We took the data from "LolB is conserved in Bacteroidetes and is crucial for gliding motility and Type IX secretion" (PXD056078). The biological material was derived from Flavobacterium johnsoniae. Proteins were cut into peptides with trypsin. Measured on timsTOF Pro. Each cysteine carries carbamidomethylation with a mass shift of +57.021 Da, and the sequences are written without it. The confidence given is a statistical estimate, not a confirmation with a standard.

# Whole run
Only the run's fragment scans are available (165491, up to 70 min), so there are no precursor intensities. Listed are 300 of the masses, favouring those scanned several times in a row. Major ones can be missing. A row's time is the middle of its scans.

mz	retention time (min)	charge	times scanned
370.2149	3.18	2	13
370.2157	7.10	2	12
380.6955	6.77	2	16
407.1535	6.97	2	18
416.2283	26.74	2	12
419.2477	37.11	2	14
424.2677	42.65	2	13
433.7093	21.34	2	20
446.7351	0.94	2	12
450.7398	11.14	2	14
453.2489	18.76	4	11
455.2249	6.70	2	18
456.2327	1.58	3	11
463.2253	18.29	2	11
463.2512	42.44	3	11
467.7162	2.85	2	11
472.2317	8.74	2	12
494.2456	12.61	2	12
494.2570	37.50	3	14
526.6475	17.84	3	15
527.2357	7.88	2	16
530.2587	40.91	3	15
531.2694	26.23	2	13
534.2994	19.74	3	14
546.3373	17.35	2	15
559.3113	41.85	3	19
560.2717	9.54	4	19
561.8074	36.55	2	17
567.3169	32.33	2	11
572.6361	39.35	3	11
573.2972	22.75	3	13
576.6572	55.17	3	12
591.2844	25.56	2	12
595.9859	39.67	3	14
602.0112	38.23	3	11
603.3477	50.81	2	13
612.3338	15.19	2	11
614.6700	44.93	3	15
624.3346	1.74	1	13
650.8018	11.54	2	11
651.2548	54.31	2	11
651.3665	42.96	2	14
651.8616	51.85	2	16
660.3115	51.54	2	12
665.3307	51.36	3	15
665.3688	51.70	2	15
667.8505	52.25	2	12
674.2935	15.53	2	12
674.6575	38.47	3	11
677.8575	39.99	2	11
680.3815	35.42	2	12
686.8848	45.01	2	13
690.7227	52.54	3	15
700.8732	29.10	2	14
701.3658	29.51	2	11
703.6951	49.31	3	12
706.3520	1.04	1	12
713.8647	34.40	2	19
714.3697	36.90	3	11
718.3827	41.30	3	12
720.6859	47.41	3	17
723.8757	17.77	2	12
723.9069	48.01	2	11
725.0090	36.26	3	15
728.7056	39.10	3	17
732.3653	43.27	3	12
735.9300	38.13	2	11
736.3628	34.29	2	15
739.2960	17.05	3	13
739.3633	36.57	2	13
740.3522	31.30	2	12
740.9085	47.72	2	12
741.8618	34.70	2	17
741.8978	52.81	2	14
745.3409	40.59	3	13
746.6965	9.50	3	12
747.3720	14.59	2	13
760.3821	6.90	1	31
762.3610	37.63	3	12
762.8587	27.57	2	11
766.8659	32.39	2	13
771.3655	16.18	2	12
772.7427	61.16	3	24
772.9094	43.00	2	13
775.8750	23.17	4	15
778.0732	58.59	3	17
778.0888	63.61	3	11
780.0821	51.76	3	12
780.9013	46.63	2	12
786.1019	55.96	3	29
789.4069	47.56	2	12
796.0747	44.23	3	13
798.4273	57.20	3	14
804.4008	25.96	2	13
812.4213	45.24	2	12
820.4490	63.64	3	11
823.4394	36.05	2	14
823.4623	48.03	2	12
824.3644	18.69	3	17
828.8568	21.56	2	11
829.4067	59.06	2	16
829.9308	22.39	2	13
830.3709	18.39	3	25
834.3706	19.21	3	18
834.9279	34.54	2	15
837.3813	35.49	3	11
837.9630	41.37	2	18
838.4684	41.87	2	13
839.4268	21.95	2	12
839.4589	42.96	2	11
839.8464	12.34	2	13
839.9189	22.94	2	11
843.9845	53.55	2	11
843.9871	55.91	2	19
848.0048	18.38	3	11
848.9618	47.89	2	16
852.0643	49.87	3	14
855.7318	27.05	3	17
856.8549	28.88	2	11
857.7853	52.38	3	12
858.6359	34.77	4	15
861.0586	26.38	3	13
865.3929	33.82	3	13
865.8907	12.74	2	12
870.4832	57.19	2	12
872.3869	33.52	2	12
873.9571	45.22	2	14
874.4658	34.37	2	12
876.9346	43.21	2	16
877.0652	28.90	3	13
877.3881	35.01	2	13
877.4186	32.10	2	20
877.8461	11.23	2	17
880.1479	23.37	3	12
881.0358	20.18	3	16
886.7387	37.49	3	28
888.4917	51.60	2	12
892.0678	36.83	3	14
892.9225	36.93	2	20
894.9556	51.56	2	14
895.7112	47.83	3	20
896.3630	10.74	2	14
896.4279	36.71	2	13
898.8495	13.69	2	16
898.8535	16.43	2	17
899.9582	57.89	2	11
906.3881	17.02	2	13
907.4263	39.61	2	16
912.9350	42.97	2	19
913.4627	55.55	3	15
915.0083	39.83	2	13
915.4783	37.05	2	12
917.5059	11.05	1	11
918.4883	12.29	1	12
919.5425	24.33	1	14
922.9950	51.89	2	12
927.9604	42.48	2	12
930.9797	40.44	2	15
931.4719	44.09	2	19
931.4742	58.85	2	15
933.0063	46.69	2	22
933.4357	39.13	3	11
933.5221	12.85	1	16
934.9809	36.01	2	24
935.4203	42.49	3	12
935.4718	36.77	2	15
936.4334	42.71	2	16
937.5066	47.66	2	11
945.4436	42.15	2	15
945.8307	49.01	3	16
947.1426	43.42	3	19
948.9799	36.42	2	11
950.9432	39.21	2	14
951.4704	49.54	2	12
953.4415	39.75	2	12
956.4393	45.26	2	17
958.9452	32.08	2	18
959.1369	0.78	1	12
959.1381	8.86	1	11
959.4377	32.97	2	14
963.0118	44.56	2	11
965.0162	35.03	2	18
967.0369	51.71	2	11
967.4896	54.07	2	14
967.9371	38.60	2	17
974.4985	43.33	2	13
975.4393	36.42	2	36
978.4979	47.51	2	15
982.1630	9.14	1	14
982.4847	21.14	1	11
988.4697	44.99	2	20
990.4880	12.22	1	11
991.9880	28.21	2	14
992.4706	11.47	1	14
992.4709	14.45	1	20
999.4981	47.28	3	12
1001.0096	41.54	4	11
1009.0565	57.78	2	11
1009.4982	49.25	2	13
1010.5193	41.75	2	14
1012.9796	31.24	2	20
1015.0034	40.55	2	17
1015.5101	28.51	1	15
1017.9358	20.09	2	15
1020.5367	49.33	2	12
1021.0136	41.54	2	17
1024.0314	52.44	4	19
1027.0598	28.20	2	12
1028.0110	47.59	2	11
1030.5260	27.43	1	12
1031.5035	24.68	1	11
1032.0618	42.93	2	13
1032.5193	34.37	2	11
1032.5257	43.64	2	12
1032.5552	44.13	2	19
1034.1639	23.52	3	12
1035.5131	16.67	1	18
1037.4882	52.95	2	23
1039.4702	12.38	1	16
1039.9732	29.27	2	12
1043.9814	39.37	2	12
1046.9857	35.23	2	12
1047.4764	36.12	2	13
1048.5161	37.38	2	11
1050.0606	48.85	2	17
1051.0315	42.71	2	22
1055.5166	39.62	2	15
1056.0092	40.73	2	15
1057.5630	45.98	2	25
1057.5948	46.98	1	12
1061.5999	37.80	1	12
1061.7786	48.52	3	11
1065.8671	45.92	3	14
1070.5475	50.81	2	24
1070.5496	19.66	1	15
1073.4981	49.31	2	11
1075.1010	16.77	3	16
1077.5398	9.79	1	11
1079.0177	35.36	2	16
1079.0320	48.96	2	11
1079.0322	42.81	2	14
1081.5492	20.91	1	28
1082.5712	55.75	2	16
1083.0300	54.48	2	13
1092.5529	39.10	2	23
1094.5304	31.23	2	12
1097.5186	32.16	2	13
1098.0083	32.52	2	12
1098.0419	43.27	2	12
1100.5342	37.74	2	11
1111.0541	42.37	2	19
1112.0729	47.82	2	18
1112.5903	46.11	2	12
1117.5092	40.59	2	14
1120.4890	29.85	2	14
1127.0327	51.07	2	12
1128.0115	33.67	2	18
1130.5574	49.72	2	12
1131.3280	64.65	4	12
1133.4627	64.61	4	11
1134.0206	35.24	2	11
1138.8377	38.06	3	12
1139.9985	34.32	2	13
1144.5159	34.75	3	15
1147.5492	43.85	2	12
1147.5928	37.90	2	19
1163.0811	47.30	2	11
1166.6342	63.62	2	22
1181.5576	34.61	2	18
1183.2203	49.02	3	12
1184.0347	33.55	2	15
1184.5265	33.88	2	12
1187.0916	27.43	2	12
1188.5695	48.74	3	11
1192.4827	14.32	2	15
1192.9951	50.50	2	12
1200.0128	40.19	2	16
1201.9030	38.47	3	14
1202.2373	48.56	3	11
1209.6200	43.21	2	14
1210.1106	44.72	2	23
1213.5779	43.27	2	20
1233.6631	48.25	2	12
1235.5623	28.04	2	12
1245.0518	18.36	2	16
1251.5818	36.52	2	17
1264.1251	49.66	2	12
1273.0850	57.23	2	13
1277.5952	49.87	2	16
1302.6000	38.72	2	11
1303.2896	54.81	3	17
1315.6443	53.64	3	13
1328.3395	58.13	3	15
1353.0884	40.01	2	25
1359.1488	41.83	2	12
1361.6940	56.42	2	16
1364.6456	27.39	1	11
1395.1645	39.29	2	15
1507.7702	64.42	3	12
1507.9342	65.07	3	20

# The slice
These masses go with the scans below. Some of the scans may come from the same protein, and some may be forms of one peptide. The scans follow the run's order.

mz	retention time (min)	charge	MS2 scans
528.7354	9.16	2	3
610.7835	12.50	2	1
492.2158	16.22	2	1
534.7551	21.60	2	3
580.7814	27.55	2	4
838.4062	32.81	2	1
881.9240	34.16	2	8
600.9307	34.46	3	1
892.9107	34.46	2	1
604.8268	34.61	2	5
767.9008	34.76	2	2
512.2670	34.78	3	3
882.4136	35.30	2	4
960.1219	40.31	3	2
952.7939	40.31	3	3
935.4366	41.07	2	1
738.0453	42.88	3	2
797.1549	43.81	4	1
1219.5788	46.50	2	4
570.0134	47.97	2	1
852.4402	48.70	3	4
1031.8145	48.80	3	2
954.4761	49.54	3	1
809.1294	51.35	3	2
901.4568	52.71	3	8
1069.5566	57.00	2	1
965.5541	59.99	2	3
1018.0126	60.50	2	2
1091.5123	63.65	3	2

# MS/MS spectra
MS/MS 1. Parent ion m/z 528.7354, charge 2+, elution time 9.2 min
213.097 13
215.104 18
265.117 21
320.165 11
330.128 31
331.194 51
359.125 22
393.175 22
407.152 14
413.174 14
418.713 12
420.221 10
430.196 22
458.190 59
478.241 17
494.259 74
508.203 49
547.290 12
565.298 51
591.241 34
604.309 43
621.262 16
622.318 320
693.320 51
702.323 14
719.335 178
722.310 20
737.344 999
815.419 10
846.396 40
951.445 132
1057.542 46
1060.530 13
Proposed peptides: not identified

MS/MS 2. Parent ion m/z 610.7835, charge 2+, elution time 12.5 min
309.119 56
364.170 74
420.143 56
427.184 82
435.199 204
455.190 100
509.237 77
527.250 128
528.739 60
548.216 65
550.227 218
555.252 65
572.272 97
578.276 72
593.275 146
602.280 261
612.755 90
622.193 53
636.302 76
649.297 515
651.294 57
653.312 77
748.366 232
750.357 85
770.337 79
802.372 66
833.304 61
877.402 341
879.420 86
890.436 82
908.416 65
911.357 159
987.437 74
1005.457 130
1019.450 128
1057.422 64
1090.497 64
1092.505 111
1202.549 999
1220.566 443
Proposed peptides:
  QSQEVVDACGK - 0.99
Annotated peaks:
m/z 364.170: y3
m/z 435.199: y4
m/z 455.190: b4-H2O
m/z 550.227: y5
m/z 555.252: b5-NH3
m/z 572.272: b5
m/z 602.280: precursor-NH3²⁺
m/z 649.297: y6
m/z 748.366: y7
m/z 877.402: y8
m/z 987.437: y9-H2O
m/z 1005.457: y9
m/z 1057.422: b10-NH3
m/z 1092.505: y10

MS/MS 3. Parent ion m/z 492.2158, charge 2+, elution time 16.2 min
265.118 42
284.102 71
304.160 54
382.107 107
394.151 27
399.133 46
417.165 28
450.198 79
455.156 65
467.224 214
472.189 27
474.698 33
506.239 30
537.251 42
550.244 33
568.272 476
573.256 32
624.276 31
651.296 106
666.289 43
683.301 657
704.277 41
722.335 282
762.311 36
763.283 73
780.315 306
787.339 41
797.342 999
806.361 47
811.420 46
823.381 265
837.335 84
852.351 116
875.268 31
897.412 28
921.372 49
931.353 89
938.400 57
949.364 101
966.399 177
Proposed peptides:
  WNDTYER - 0.99
Annotated peaks:
m/z 265.118: internal TY
m/z 284.102: b2-NH3
m/z 304.160: y2
m/z 399.133: b3-NH3
m/z 450.198: y3-NH3
m/z 467.224: y3
m/z 568.272: y4
m/z 683.301: y5
m/z 780.315: y6-NH3
m/z 797.342: y6

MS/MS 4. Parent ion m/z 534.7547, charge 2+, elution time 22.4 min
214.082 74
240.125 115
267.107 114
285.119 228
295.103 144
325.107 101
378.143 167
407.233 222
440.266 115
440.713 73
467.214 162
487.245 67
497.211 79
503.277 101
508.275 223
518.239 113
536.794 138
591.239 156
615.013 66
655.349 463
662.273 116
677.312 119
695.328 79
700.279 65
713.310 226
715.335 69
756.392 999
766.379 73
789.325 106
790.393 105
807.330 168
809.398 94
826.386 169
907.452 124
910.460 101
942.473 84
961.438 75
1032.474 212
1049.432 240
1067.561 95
Proposed peptides:
  ADGS(-h2o)TFTYPK - 0.20
  AD(-h2o)GSTFTYPK - 0.20
  anything else - 0.60
Too few site-determining ions to place the modification firmly.
Annotated peaks (top candidate):
m/z 295.103: b4-H2O
m/z 407.233: y3
m/z 508.275: y4
m/z 655.349: y5
m/z 662.273: b7
m/z 756.392: y6
m/z 807.330: b8-H2O

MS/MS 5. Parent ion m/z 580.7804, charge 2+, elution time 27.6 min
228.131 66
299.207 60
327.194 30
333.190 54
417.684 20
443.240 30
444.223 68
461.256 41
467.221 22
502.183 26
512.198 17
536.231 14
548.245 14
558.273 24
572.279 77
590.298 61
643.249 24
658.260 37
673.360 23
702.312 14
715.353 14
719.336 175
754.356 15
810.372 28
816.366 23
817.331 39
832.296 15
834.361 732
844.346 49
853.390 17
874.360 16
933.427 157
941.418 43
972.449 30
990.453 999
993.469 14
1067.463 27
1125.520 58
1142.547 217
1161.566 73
Proposed peptides:
  GIGVDEEQWK - 0.99
Annotated peaks:
m/z 228.131: b3
m/z 333.190: y2
m/z 417.684: y6²⁺
m/z 443.240: y3-H2O
m/z 444.223: y3-NH3
m/z 461.256: y3
m/z 467.221: y7²⁺
m/z 572.279: precursor-NH3²⁺
m/z 590.298: y4
m/z 702.312: y5-NH3
m/z 719.336: y5
m/z 810.372: b8-H2O
m/z 816.366: y6-H2O
m/z 817.331: y6-NH3
m/z 834.361: y6
m/z 933.427: y7
m/z 972.449: y8-H2O
m/z 990.453: y8

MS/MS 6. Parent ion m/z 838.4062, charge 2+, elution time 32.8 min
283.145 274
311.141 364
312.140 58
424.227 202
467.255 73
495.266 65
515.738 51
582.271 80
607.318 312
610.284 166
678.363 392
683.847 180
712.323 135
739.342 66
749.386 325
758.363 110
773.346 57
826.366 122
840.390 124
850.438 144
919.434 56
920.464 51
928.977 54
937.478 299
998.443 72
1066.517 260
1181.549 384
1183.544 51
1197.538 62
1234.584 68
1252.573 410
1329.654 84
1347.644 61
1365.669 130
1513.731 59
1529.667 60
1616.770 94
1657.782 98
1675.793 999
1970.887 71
Proposed peptides:
  YFIADESTAAGQQFK - 0.99
Annotated peaks:
m/z 283.145: a2
m/z 311.141: b2
m/z 424.227: b3
m/z 495.266: b4
m/z 582.271: y11-H2O²⁺
m/z 607.318: y5
m/z 610.284: b5
m/z 678.363: y6
m/z 739.342: b6
m/z 749.386: y7
m/z 826.366: b7
m/z 850.438: y8
m/z 920.464: y9-NH3
m/z 937.478: y9
m/z 998.443: b9
m/z 1066.517: y10
m/z 1181.549: y11
m/z 1234.584: y12-H2O
m/z 1252.573: y12
m/z 1347.644: y13-H2O
m/z 1365.669: y13
m/z 1529.667: b14
m/z 1675.793: precursor

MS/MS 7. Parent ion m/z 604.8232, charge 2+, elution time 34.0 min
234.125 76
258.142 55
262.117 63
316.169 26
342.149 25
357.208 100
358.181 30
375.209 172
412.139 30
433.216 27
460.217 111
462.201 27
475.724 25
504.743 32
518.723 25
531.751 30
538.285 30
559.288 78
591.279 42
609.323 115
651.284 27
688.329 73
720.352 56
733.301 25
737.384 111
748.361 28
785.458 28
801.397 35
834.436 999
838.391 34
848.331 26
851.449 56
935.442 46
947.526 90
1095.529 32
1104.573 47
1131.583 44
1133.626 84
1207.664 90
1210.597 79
Proposed peptides:
  NFLPQAYVEK - 0.99
Annotated peaks:
m/z 234.125: a2
m/z 258.142: y2-H2O
m/z 262.117: b2
m/z 357.208: y3-H2O
m/z 358.181: b3-NH3
m/z 375.209: b3
m/z 460.217: internal PQAY
m/z 538.285: y4
m/z 559.288: internal PQAYV
m/z 609.323: y5
m/z 688.329: internal PQAYVE
m/z 720.352: y6-NH3
m/z 737.384: y6
m/z 834.436: y7
m/z 947.526: y8

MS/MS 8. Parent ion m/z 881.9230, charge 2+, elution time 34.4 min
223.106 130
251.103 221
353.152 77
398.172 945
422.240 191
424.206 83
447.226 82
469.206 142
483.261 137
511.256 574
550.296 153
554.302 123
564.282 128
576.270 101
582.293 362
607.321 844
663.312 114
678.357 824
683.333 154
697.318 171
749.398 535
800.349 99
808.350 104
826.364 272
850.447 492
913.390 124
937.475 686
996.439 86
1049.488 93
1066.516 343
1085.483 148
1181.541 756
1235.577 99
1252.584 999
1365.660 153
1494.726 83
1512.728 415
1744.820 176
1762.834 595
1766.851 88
Compared with scan 6, the neutral mass is about 87.03 Da heavier. Shared peaks include that scan's y6, y7, y8, y9, y10, y11, y12 and y13. Shifted by that mass: scan 6's b2 to 398.172 (b3 here), b3 to 511.256 (b4 here), b4 to 582.293 (b5 here), b5 to 697.318 (b6 here), b6 to 826.364 (b7 here).
Proposed peptides:
  SYFIADESTAAGQQFK - 0.99
Annotated peaks:
m/z 223.106: a2
m/z 251.103: b2
m/z 398.172: b3
m/z 422.240: y3
m/z 447.226: internal FIAD
m/z 483.261: a4
m/z 511.256: b4
m/z 550.296: y4
m/z 554.302: a5
m/z 564.282: b5-H2O
m/z 582.293: b5
m/z 607.321: y5
m/z 678.357: y6
m/z 683.333: y13²⁺
m/z 697.318: b6
m/z 749.398: y7
m/z 808.350: b7-H2O
m/z 826.364: b7
m/z 850.447: y8
m/z 913.390: b8
m/z 937.475: y9
m/z 996.439: b9-H2O
m/z 1049.488: y10-NH3
m/z 1066.516: y10
m/z 1085.483: b10
m/z 1181.541: y11
m/z 1252.584: y12
m/z 1365.660: y13
m/z 1494.726: y14-H2O
m/z 1512.728: y14
m/z 1762.834: precursor

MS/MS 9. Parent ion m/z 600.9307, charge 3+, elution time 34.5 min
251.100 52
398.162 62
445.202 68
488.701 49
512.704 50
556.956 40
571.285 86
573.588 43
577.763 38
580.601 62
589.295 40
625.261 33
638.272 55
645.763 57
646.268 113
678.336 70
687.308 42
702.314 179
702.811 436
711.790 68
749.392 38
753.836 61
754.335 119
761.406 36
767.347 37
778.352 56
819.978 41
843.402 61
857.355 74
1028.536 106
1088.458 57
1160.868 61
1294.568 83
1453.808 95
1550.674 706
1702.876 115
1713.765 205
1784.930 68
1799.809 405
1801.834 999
Proposed peptides:
  SYFIADESTAAGQQFK, carrying a calcium ion in place of two protons (+37.947 Da) at an undetermined site - 0.30
  anything else - 0.70
Annotated peaks:
m/z 251.100: b2
m/z 645.763: y12²⁺
m/z 702.314: y13²⁺
m/z 749.392: y7
m/z 1550.674: y14
m/z 1713.765: y15

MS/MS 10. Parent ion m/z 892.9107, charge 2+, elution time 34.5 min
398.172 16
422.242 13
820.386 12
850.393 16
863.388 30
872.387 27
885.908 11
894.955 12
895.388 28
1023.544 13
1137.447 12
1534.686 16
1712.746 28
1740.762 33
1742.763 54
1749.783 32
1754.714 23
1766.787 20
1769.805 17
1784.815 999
Proposed peptides:
  SYFIADESTAAGQQFK with a sodium ion in place of a proton (+21.982 Da) (unlocalised) - 0.40
  anything else - 0.60
Annotated peaks:
m/z 398.172: b3
m/z 422.242: y3
m/z 1534.686: y14
m/z 1784.815: precursor

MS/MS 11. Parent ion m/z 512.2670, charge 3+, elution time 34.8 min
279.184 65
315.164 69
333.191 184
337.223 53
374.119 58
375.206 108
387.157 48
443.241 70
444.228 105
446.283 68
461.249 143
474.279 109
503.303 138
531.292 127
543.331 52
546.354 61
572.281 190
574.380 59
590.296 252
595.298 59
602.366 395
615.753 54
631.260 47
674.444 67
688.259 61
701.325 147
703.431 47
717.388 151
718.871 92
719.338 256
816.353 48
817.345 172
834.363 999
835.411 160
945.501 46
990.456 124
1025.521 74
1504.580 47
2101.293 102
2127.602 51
Against scan 5, the neutral mass is about 374.23 Da heavier. The peaks in common include scan 5's y2, y3, y4, y5, y6 and y8. Shifted by that mass: that scan's b3 to 602.366 (b6 here).
Proposed peptides:
  VKFGIGVDEEQWK - 0.99
Annotated peaks:
m/z 333.191: y2
m/z 374.119: internal DEE
m/z 443.241: y3-H2O
m/z 444.228: y3-NH3
m/z 461.249: y3
m/z 572.281: y4-H2O
m/z 590.296: y4
m/z 602.366: b6
m/z 701.325: y5-H2O
m/z 719.338: y5
m/z 816.353: y6-H2O
m/z 817.345: y6-NH3
m/z 834.363: y6
m/z 945.501: b9
m/z 990.456: y8

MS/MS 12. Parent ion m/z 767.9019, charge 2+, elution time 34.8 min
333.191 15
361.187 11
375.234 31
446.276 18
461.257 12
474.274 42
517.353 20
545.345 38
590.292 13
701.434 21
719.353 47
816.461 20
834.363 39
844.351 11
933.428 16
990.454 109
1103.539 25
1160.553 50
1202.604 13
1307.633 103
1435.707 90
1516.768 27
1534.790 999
The same neutral mass as scan 11, in a different charge state and at about the same time. Recurring here: that scan's y2, y3, y4, y6 and y8.
Proposed peptides:
  VKFGIGVDEEQWK - 0.99
Annotated peaks:
m/z 333.191: y2
m/z 375.234: b3
m/z 446.276: internal KFGI
m/z 461.257: y3
m/z 517.353: a5
m/z 545.345: b5
m/z 590.292: y4
m/z 701.434: b7
m/z 816.461: b8
m/z 834.363: y6
m/z 933.428: y7
m/z 990.454: y8
m/z 1103.539: y9
m/z 1160.553: y10
m/z 1202.604: b11
m/z 1307.633: y11
m/z 1435.707: y12
m/z 1534.790: precursor

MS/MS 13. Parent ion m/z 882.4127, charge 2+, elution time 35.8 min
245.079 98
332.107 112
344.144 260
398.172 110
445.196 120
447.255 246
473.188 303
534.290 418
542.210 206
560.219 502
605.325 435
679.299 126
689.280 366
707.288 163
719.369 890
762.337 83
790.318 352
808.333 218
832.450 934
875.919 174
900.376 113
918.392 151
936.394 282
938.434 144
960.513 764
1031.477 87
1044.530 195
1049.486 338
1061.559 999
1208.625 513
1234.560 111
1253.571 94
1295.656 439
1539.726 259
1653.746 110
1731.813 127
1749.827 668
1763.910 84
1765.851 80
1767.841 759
Proposed peptides: unidentified

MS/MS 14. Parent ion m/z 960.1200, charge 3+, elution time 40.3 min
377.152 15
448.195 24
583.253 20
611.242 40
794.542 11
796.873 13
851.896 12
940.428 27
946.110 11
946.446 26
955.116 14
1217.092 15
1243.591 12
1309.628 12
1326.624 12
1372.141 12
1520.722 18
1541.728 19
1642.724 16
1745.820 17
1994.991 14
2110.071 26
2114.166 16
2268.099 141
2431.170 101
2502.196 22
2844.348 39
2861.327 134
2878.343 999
Proposed peptides:
  FDNAYGTNDLILNTQGNTTSNNEVLK, carrying a sodium ion in place of a proton (+21.982 Da) at an undetermined site - 0.40
  anything else - 0.60
Annotated peaks:
m/z 377.152: b3
m/z 583.253: a5
m/z 611.242: b5
m/z 1326.624: y12
m/z 1541.728: y14
m/z 2110.071: y19
m/z 2268.099: y21
m/z 2431.170: y22
m/z 2502.196: y23
m/z 2878.343: precursor

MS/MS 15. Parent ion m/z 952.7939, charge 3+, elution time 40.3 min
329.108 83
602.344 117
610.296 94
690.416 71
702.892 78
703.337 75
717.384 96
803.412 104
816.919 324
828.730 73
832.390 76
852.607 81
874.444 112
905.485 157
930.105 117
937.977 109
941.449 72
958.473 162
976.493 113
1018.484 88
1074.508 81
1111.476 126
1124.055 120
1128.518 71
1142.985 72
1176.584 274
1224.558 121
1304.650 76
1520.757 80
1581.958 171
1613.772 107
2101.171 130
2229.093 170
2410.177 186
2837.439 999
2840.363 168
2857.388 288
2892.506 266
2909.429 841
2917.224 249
Proposed peptides:
  FDNAYGTNDLILNTQGNTTSNNEVLK - 0.90
Annotated peaks:
m/z 602.344: y5
m/z 703.337: y13²⁺
m/z 803.412: y7
m/z 816.919: y15²⁺
m/z 1111.476: b10
m/z 1176.584: y11
m/z 1224.558: b11
m/z 1304.650: y12
m/z 2229.093: y21-NH3

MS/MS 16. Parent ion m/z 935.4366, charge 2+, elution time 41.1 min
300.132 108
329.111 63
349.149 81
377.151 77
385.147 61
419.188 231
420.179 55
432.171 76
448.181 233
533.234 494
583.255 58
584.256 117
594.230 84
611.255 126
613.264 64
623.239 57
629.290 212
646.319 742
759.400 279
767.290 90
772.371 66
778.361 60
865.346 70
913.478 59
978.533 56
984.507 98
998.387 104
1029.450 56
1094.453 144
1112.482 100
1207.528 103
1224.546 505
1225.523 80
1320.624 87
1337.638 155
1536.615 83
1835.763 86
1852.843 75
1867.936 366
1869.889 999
Proposed peptides:
  FDNAYGTNDLILNTQGN - 0.99
Annotated peaks:
m/z 300.132: y3-H2O
m/z 349.149: a3
m/z 377.151: b3
m/z 419.188: y4
m/z 448.181: b4
m/z 533.234: y5
m/z 583.255: a5
m/z 594.230: b5-NH3
m/z 611.255: b5
m/z 629.290: y6-NH3
m/z 646.319: y6
m/z 759.400: y7
m/z 865.346: b8-H2O
m/z 998.387: b9
m/z 1094.453: b10-NH3
m/z 1207.528: b11-NH3
m/z 1224.546: b11
m/z 1320.624: b12-NH3
m/z 1337.638: b12

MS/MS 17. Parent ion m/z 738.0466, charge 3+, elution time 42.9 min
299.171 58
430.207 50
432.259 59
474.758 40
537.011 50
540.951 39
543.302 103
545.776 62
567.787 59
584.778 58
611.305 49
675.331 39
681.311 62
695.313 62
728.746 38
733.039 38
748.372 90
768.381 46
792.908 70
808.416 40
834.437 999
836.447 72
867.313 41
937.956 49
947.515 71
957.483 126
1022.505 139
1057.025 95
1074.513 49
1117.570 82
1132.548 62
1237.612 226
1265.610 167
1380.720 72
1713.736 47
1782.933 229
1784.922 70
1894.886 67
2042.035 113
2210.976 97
Compared with scan 7, this peptide measures about 1003.49 Da heavier. Recurring here: scan 7's y7 and y8. Shifted by that mass: scan 7's b2 to 1265.610 (b11 here).
Proposed peptides:
  VAQMLSMDKNFLPQAYVEK - 0.90
Annotated peaks:
m/z 299.171: b3
m/z 430.207: b4
m/z 543.302: b5
m/z 834.437: y7
m/z 947.515: y8
m/z 957.483: y16²⁺
m/z 1057.025: y18²⁺
m/z 1237.612: a11
m/z 1265.610: b11
m/z 1782.933: y15
m/z 2042.035: y17

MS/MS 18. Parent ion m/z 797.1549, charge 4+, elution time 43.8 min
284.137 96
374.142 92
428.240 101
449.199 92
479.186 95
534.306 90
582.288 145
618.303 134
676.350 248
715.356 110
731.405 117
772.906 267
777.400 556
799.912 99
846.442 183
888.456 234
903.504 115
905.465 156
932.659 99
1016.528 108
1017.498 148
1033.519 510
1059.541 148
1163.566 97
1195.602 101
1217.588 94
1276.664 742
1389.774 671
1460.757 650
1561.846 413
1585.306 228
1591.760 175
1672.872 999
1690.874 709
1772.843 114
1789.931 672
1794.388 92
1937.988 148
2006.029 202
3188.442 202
Proposed peptides:
  HILIDRDENGILATEVFSEQQTSDDVLK - 0.90
Annotated peaks:
m/z 582.288: b10²⁺
m/z 676.350: y6
m/z 772.906: b14-NH3²⁺
m/z 777.400: y7
m/z 846.442: b7-NH3
m/z 905.465: y8
m/z 1033.519: y9
m/z 1163.566: b10
m/z 1276.664: b11
m/z 1389.774: b12
m/z 1460.757: b13
m/z 1561.846: b14
m/z 1672.872: b15-H2O
m/z 1690.874: b15
m/z 1789.931: b16
m/z 2006.029: b18-H2O

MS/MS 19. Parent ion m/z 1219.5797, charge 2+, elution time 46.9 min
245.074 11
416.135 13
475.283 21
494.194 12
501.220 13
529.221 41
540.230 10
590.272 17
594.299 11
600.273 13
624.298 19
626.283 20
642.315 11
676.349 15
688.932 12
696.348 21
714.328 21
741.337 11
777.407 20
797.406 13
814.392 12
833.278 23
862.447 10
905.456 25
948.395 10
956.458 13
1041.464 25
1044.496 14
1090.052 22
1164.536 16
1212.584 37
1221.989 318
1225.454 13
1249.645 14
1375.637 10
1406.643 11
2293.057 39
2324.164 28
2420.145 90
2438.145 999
Against scan 18, the neutral mass is about 747.45 Da lighter. Recurring here: scan 18's y6, y7 and y8. Shifted by that mass: that scan's b11 to 529.221 (b5 here), b12 to 642.315 (b6 here), b14 to 814.392 (b8 here).
Proposed peptides:
  DENGILATEVFSEQQTSDDVLK - 0.90
Annotated peaks:
m/z 245.074: b2
m/z 416.135: b4
m/z 529.221: b5
m/z 624.298: b6-H2O
m/z 642.315: b6
m/z 676.349: y6
m/z 777.407: y7
m/z 814.392: b8
m/z 905.456: y8
m/z 2438.145: precursor

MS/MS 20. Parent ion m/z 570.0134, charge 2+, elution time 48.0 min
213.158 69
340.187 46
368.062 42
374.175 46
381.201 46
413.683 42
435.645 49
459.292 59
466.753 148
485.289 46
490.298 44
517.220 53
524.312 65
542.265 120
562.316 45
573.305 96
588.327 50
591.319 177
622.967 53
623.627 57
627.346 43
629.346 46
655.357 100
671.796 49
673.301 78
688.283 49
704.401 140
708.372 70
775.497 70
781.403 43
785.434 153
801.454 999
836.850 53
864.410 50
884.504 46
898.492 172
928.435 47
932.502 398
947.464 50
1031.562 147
Proposed peptides: none found

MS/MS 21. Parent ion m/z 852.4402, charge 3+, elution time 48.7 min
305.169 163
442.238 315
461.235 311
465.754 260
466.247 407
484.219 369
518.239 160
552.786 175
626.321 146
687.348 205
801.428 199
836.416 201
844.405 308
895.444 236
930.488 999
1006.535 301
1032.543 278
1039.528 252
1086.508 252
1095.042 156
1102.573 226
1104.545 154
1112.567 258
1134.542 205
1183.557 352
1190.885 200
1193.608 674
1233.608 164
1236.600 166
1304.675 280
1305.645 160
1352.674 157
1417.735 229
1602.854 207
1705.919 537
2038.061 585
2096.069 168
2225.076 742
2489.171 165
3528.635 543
Proposed peptides:
  FALEGTFTSPTVTTATPFMIHTGK - 0.90
Annotated peaks:
m/z 442.238: y4
m/z 461.235: b4
m/z 465.754: y8²⁺
m/z 801.428: y15²⁺
m/z 836.416: y16-NH3²⁺
m/z 895.444: y17²⁺
m/z 930.488: y8
m/z 1039.528: y20-NH3²⁺
m/z 1102.573: y10
m/z 1112.567: y21²⁺
m/z 1134.542: b11-H2O
m/z 1233.608: b12-H2O
m/z 1304.675: y12
m/z 1352.674: b13
m/z 2038.061: y19
m/z 2096.069: b20-H2O

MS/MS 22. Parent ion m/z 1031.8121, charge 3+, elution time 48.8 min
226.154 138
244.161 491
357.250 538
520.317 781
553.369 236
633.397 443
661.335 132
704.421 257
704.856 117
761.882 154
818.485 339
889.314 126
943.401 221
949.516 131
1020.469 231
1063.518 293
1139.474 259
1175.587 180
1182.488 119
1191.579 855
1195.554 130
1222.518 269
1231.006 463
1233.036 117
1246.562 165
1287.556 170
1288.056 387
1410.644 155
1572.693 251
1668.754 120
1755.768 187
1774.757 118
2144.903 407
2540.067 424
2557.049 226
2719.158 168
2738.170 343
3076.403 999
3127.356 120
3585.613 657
Proposed peptides:
  VLLGGLTCDSDDYYNSEQNMNAIYLPK - 0.90
Annotated peaks:
m/z 226.154: y2-H2O
m/z 244.161: y2
m/z 357.250: y3
m/z 520.317: y4
m/z 553.369: b6
m/z 633.397: y5
m/z 704.421: y6
m/z 818.485: y7
m/z 949.516: y8
m/z 1246.562: b12
m/z 1572.693: b14
m/z 1755.768: b16-H2O
m/z 2144.903: b19
m/z 2557.049: b23-NH3
m/z 2719.158: b24-H2O

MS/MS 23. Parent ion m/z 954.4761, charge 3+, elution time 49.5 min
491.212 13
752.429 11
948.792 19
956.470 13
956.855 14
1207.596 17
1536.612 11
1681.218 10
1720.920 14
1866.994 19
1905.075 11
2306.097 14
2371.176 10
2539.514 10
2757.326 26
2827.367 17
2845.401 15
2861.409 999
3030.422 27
Proposed peptides:
  TPYEIFDEFNPNSVNAASIGQVHLAK - 0.60
  anything else - 0.40
Annotated peaks:
m/z 491.212: b4
m/z 752.429: y7
m/z 948.792: precursor-NH3³⁺
m/z 1866.994: y18
m/z 2371.176: y22
m/z 2861.409: precursor

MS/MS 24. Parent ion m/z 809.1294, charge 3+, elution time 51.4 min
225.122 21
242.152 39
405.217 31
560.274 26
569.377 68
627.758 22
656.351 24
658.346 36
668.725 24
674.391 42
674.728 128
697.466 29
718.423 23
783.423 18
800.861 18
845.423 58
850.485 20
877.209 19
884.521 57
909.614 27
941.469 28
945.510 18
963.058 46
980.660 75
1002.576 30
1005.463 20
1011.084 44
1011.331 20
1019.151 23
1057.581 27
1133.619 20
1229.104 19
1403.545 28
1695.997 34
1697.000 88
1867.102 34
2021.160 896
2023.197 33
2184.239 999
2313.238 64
Proposed peptides:
  IQYPGVANSISSDLALVKPIAIR - 0.90
Annotated peaks:
m/z 225.122: b2-NH3
m/z 242.152: b2
m/z 405.217: b3
m/z 569.377: y5
m/z 658.346: b6
m/z 697.466: y6
m/z 884.521: y17²⁺
m/z 909.614: y8
m/z 980.660: y9
m/z 1002.576: y20-NH3²⁺
m/z 1011.084: y20²⁺
m/z 1697.000: y16
m/z 1867.102: y18
m/z 2021.160: y20
m/z 2184.239: y21

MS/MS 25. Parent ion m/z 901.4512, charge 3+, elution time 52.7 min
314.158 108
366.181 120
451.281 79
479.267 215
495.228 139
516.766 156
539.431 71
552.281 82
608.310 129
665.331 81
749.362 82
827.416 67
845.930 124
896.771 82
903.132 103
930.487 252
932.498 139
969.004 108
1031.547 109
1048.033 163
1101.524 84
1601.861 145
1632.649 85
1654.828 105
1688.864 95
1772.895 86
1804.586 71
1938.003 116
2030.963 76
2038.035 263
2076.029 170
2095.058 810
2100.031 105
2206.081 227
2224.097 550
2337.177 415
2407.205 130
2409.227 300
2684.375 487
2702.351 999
Proposed peptides:
  FFALEGTFTSPTVTTATPFMIHTGK - 0.90
Annotated peaks:
m/z 366.181: b3
m/z 479.267: b4
m/z 608.310: b5
m/z 665.331: b6
m/z 930.487: y8
m/z 969.004: y18²⁺
m/z 1031.547: y9
m/z 1048.033: y20²⁺
m/z 1101.524: b10
m/z 1601.861: y15
m/z 1688.864: y16
m/z 1772.895: b17
m/z 2038.035: y19
m/z 2095.058: y20
m/z 2206.081: y21-H2O
m/z 2224.097: y21
m/z 2337.177: y22
m/z 2702.351: precursor

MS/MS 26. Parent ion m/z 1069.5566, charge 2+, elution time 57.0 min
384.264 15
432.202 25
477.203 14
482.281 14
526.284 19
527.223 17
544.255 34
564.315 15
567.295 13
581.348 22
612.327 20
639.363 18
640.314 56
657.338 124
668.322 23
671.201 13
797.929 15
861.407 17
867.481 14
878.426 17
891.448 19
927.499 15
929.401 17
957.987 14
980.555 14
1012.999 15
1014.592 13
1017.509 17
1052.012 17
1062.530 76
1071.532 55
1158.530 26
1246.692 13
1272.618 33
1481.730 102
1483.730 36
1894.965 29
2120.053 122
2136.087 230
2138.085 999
Proposed peptides:
  IMGGANLPLITQNFNTMFR - 0.90
Annotated peaks:
m/z 527.223: b6-NH3
m/z 544.255: b6
m/z 640.314: b7-NH3
m/z 657.338: b7
m/z 668.322: y5
m/z 797.929: y13²⁺
m/z 867.481: b9
m/z 980.555: b10
m/z 1012.999: y18²⁺
m/z 1158.530: y9
m/z 1481.730: y12
m/z 2138.085: precursor

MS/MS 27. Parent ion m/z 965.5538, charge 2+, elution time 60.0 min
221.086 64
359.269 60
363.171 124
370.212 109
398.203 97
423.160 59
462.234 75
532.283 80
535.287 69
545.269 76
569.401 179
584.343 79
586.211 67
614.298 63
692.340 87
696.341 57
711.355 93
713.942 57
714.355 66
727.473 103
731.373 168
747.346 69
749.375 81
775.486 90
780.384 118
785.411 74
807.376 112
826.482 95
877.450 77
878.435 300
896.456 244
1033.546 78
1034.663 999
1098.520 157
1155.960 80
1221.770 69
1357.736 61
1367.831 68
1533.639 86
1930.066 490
Proposed peptides:
  FSLSQFSVPPLSAPLVLK - 0.90
Annotated peaks:
m/z 359.269: y3
m/z 462.234: internal QFSV
m/z 545.269: b5-H2O
m/z 569.401: y5
m/z 692.340: b6-H2O
m/z 727.473: y7
m/z 878.435: b8-H2O
m/z 896.456: b8
m/z 1034.663: y10
m/z 1367.831: y13

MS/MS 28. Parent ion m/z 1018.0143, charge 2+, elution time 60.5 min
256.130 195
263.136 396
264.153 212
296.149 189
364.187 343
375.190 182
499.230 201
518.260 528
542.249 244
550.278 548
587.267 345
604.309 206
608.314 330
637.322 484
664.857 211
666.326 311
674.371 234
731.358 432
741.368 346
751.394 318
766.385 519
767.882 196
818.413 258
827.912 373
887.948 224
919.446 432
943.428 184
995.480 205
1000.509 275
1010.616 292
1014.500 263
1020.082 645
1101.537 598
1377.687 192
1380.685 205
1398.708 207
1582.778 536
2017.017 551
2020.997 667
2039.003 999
Proposed peptides:
  FFALEGTFTSPTVTTATPF - 0.90
Annotated peaks:
m/z 364.187: y3
m/z 375.190: internal TTAT
m/z 518.260: y5-H2O
m/z 608.314: b5
m/z 637.322: y6
m/z 766.385: b7
m/z 1014.500: b9
m/z 1101.537: b10
m/z 1380.685: b13-H2O
m/z 1398.708: b13
m/z 1582.778: b15-H2O

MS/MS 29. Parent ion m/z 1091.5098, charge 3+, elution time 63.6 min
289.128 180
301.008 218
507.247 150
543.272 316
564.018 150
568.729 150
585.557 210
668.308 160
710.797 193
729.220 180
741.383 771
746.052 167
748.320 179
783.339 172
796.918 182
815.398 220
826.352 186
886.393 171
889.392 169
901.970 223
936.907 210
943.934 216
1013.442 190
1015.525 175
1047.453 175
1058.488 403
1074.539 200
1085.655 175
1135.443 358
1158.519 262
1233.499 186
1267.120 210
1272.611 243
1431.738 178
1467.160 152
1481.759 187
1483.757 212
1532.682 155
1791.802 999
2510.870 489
Relative to scan 26, the neutral mass is about 1134.41 Da heavier. The peaks in common include scan 26's y5, y9 and y12.
Proposed peptides:
  LSDNNSGGMGAMIMGGANLPLITQNFNTMFR - 0.60
  anything else - 0.40
Annotated peaks:
m/z 668.308: y5
m/z 741.383: y12²⁺
m/z 815.398: y6
m/z 1135.443: b12
m/z 1158.519: y9
m/z 1481.759: y12
m/z 1791.802: b19

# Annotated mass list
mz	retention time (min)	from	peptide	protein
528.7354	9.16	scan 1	unknown	-
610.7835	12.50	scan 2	QSQEVVDACGK	Protein kinase domain-containing protein (A5FNW3)
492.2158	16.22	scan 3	WNDTYER	Arginine decarboxylase (A0A1M6TK70)
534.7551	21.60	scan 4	ADGS(-h2o)TFTYPK (only a guess)	Hypothetical lipoprotein (A5F9W8), if the peptide is right
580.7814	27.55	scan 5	GIGVDEEQWK	Hypothetical lipoprotein (A5F9W8)
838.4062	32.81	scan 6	YFIADESTAAGQQFK	Hypothetical lipoprotein (A5F9W8)
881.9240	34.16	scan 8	SYFIADESTAAGQQFK	Hypothetical lipoprotein (A5F9W8)
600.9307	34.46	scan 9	SYFIADESTAAGQQFK, carrying a calcium ion in place of two protons (+37.947 Da) at an undetermined site (only a guess)	Hypothetical lipoprotein (A5F9W8), if the peptide is right
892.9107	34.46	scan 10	SYFIADESTAAGQQFK and a sodium ion in place of a proton (+21.982 Da), position not fixed by the fragments (only a guess)	Hypothetical lipoprotein (A5F9W8), if the peptide is right
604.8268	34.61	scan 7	NFLPQAYVEK	Protein kinase domain-containing protein (A5FNW3)
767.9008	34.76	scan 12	VKFGIGVDEEQWK	Hypothetical lipoprotein (A5F9W8)
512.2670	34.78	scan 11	VKFGIGVDEEQWK	Hypothetical lipoprotein (A5F9W8)
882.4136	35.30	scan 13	unknown	-
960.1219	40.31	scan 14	FDNAYGTNDLILNTQGNTTSNNEVLK with a sodium ion in place of a proton (+21.982 Da); the site is not settled (only a guess)	Hypothetical lipoprotein (A5F9W8), if the peptide is right
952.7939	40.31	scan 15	FDNAYGTNDLILNTQGNTTSNNEVLK	Hypothetical lipoprotein (A5F9W8)
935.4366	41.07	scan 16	FDNAYGTNDLILNTQGN	Hypothetical lipoprotein (A5F9W8)
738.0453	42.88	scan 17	VAQMLSMDKNFLPQAYVEK	Protein kinase domain-containing protein (A5FNW3)
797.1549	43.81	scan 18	HILIDRDENGILATEVFSEQQTSDDVLK	Arginine decarboxylase (A0A1M6TK70)
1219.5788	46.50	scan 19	DENGILATEVFSEQQTSDDVLK	Arginine decarboxylase (A0A1M6TK70)
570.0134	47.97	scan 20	unknown	-
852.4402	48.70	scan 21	FALEGTFTSPTVTTATPFMIHTGK	Hypothetical lipoprotein (A5F9W8)
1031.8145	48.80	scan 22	VLLGGLTCDSDDYYNSEQNMNAIYLPK	Arginine decarboxylase (A0A1M6TK70)
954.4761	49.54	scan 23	TPYEIFDEFNPNSVNAASIGQVHLAK (uncertain)	Protein kinase domain-containing protein (A5FNW3), if the peptide is right
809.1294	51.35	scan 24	IQYPGVANSISSDLALVKPIAIR	Protein kinase domain-containing protein (A5FNW3)
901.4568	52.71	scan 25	FFALEGTFTSPTVTTATPFMIHTGK	Hypothetical lipoprotein (A5F9W8)
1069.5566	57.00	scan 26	IMGGANLPLITQNFNTMFR	Hypothetical lipoprotein (A5F9W8)
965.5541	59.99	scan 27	FSLSQFSVPPLSAPLVLK	Protein kinase domain-containing protein (A5FNW3)
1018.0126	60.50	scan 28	FFALEGTFTSPTVTTATPF	Hypothetical lipoprotein (A5F9W8)
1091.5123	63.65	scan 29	LSDNNSGGMGAMIMGGANLPLITQNFNTMFR (uncertain)	Hypothetical lipoprotein (A5F9W8), if the peptide is right

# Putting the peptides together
- Scans 2, 7, 17, 24 and 27: 5 peptides of Protein kinase domain-containing protein (Fjoh_0062, A5FNW3). These scans cover residues 69-105, 149-171 and 203-213 of its 434 residues. Scan 23 may belong here too.
- Scans 3, 18, 19 and 22: 4 peptides of Arginine decarboxylase (SAMN05444388_11542, A0A1M6TK70). These scans cover residues 362-395 and 432-459 of its 467 residues.
- Scans 5, 6, 8, 11, 12, 15, 16, 21, 25, 26 and 28: 10 peptides of Hypothetical lipoprotein (Fjoh_5006, A5F9W8). These scans cover residues 39-64, 92-107, 119-131, 159-183 and 241-259 of its 266 residues. Scans 4, 9, 10, 14 and 29 may belong here too.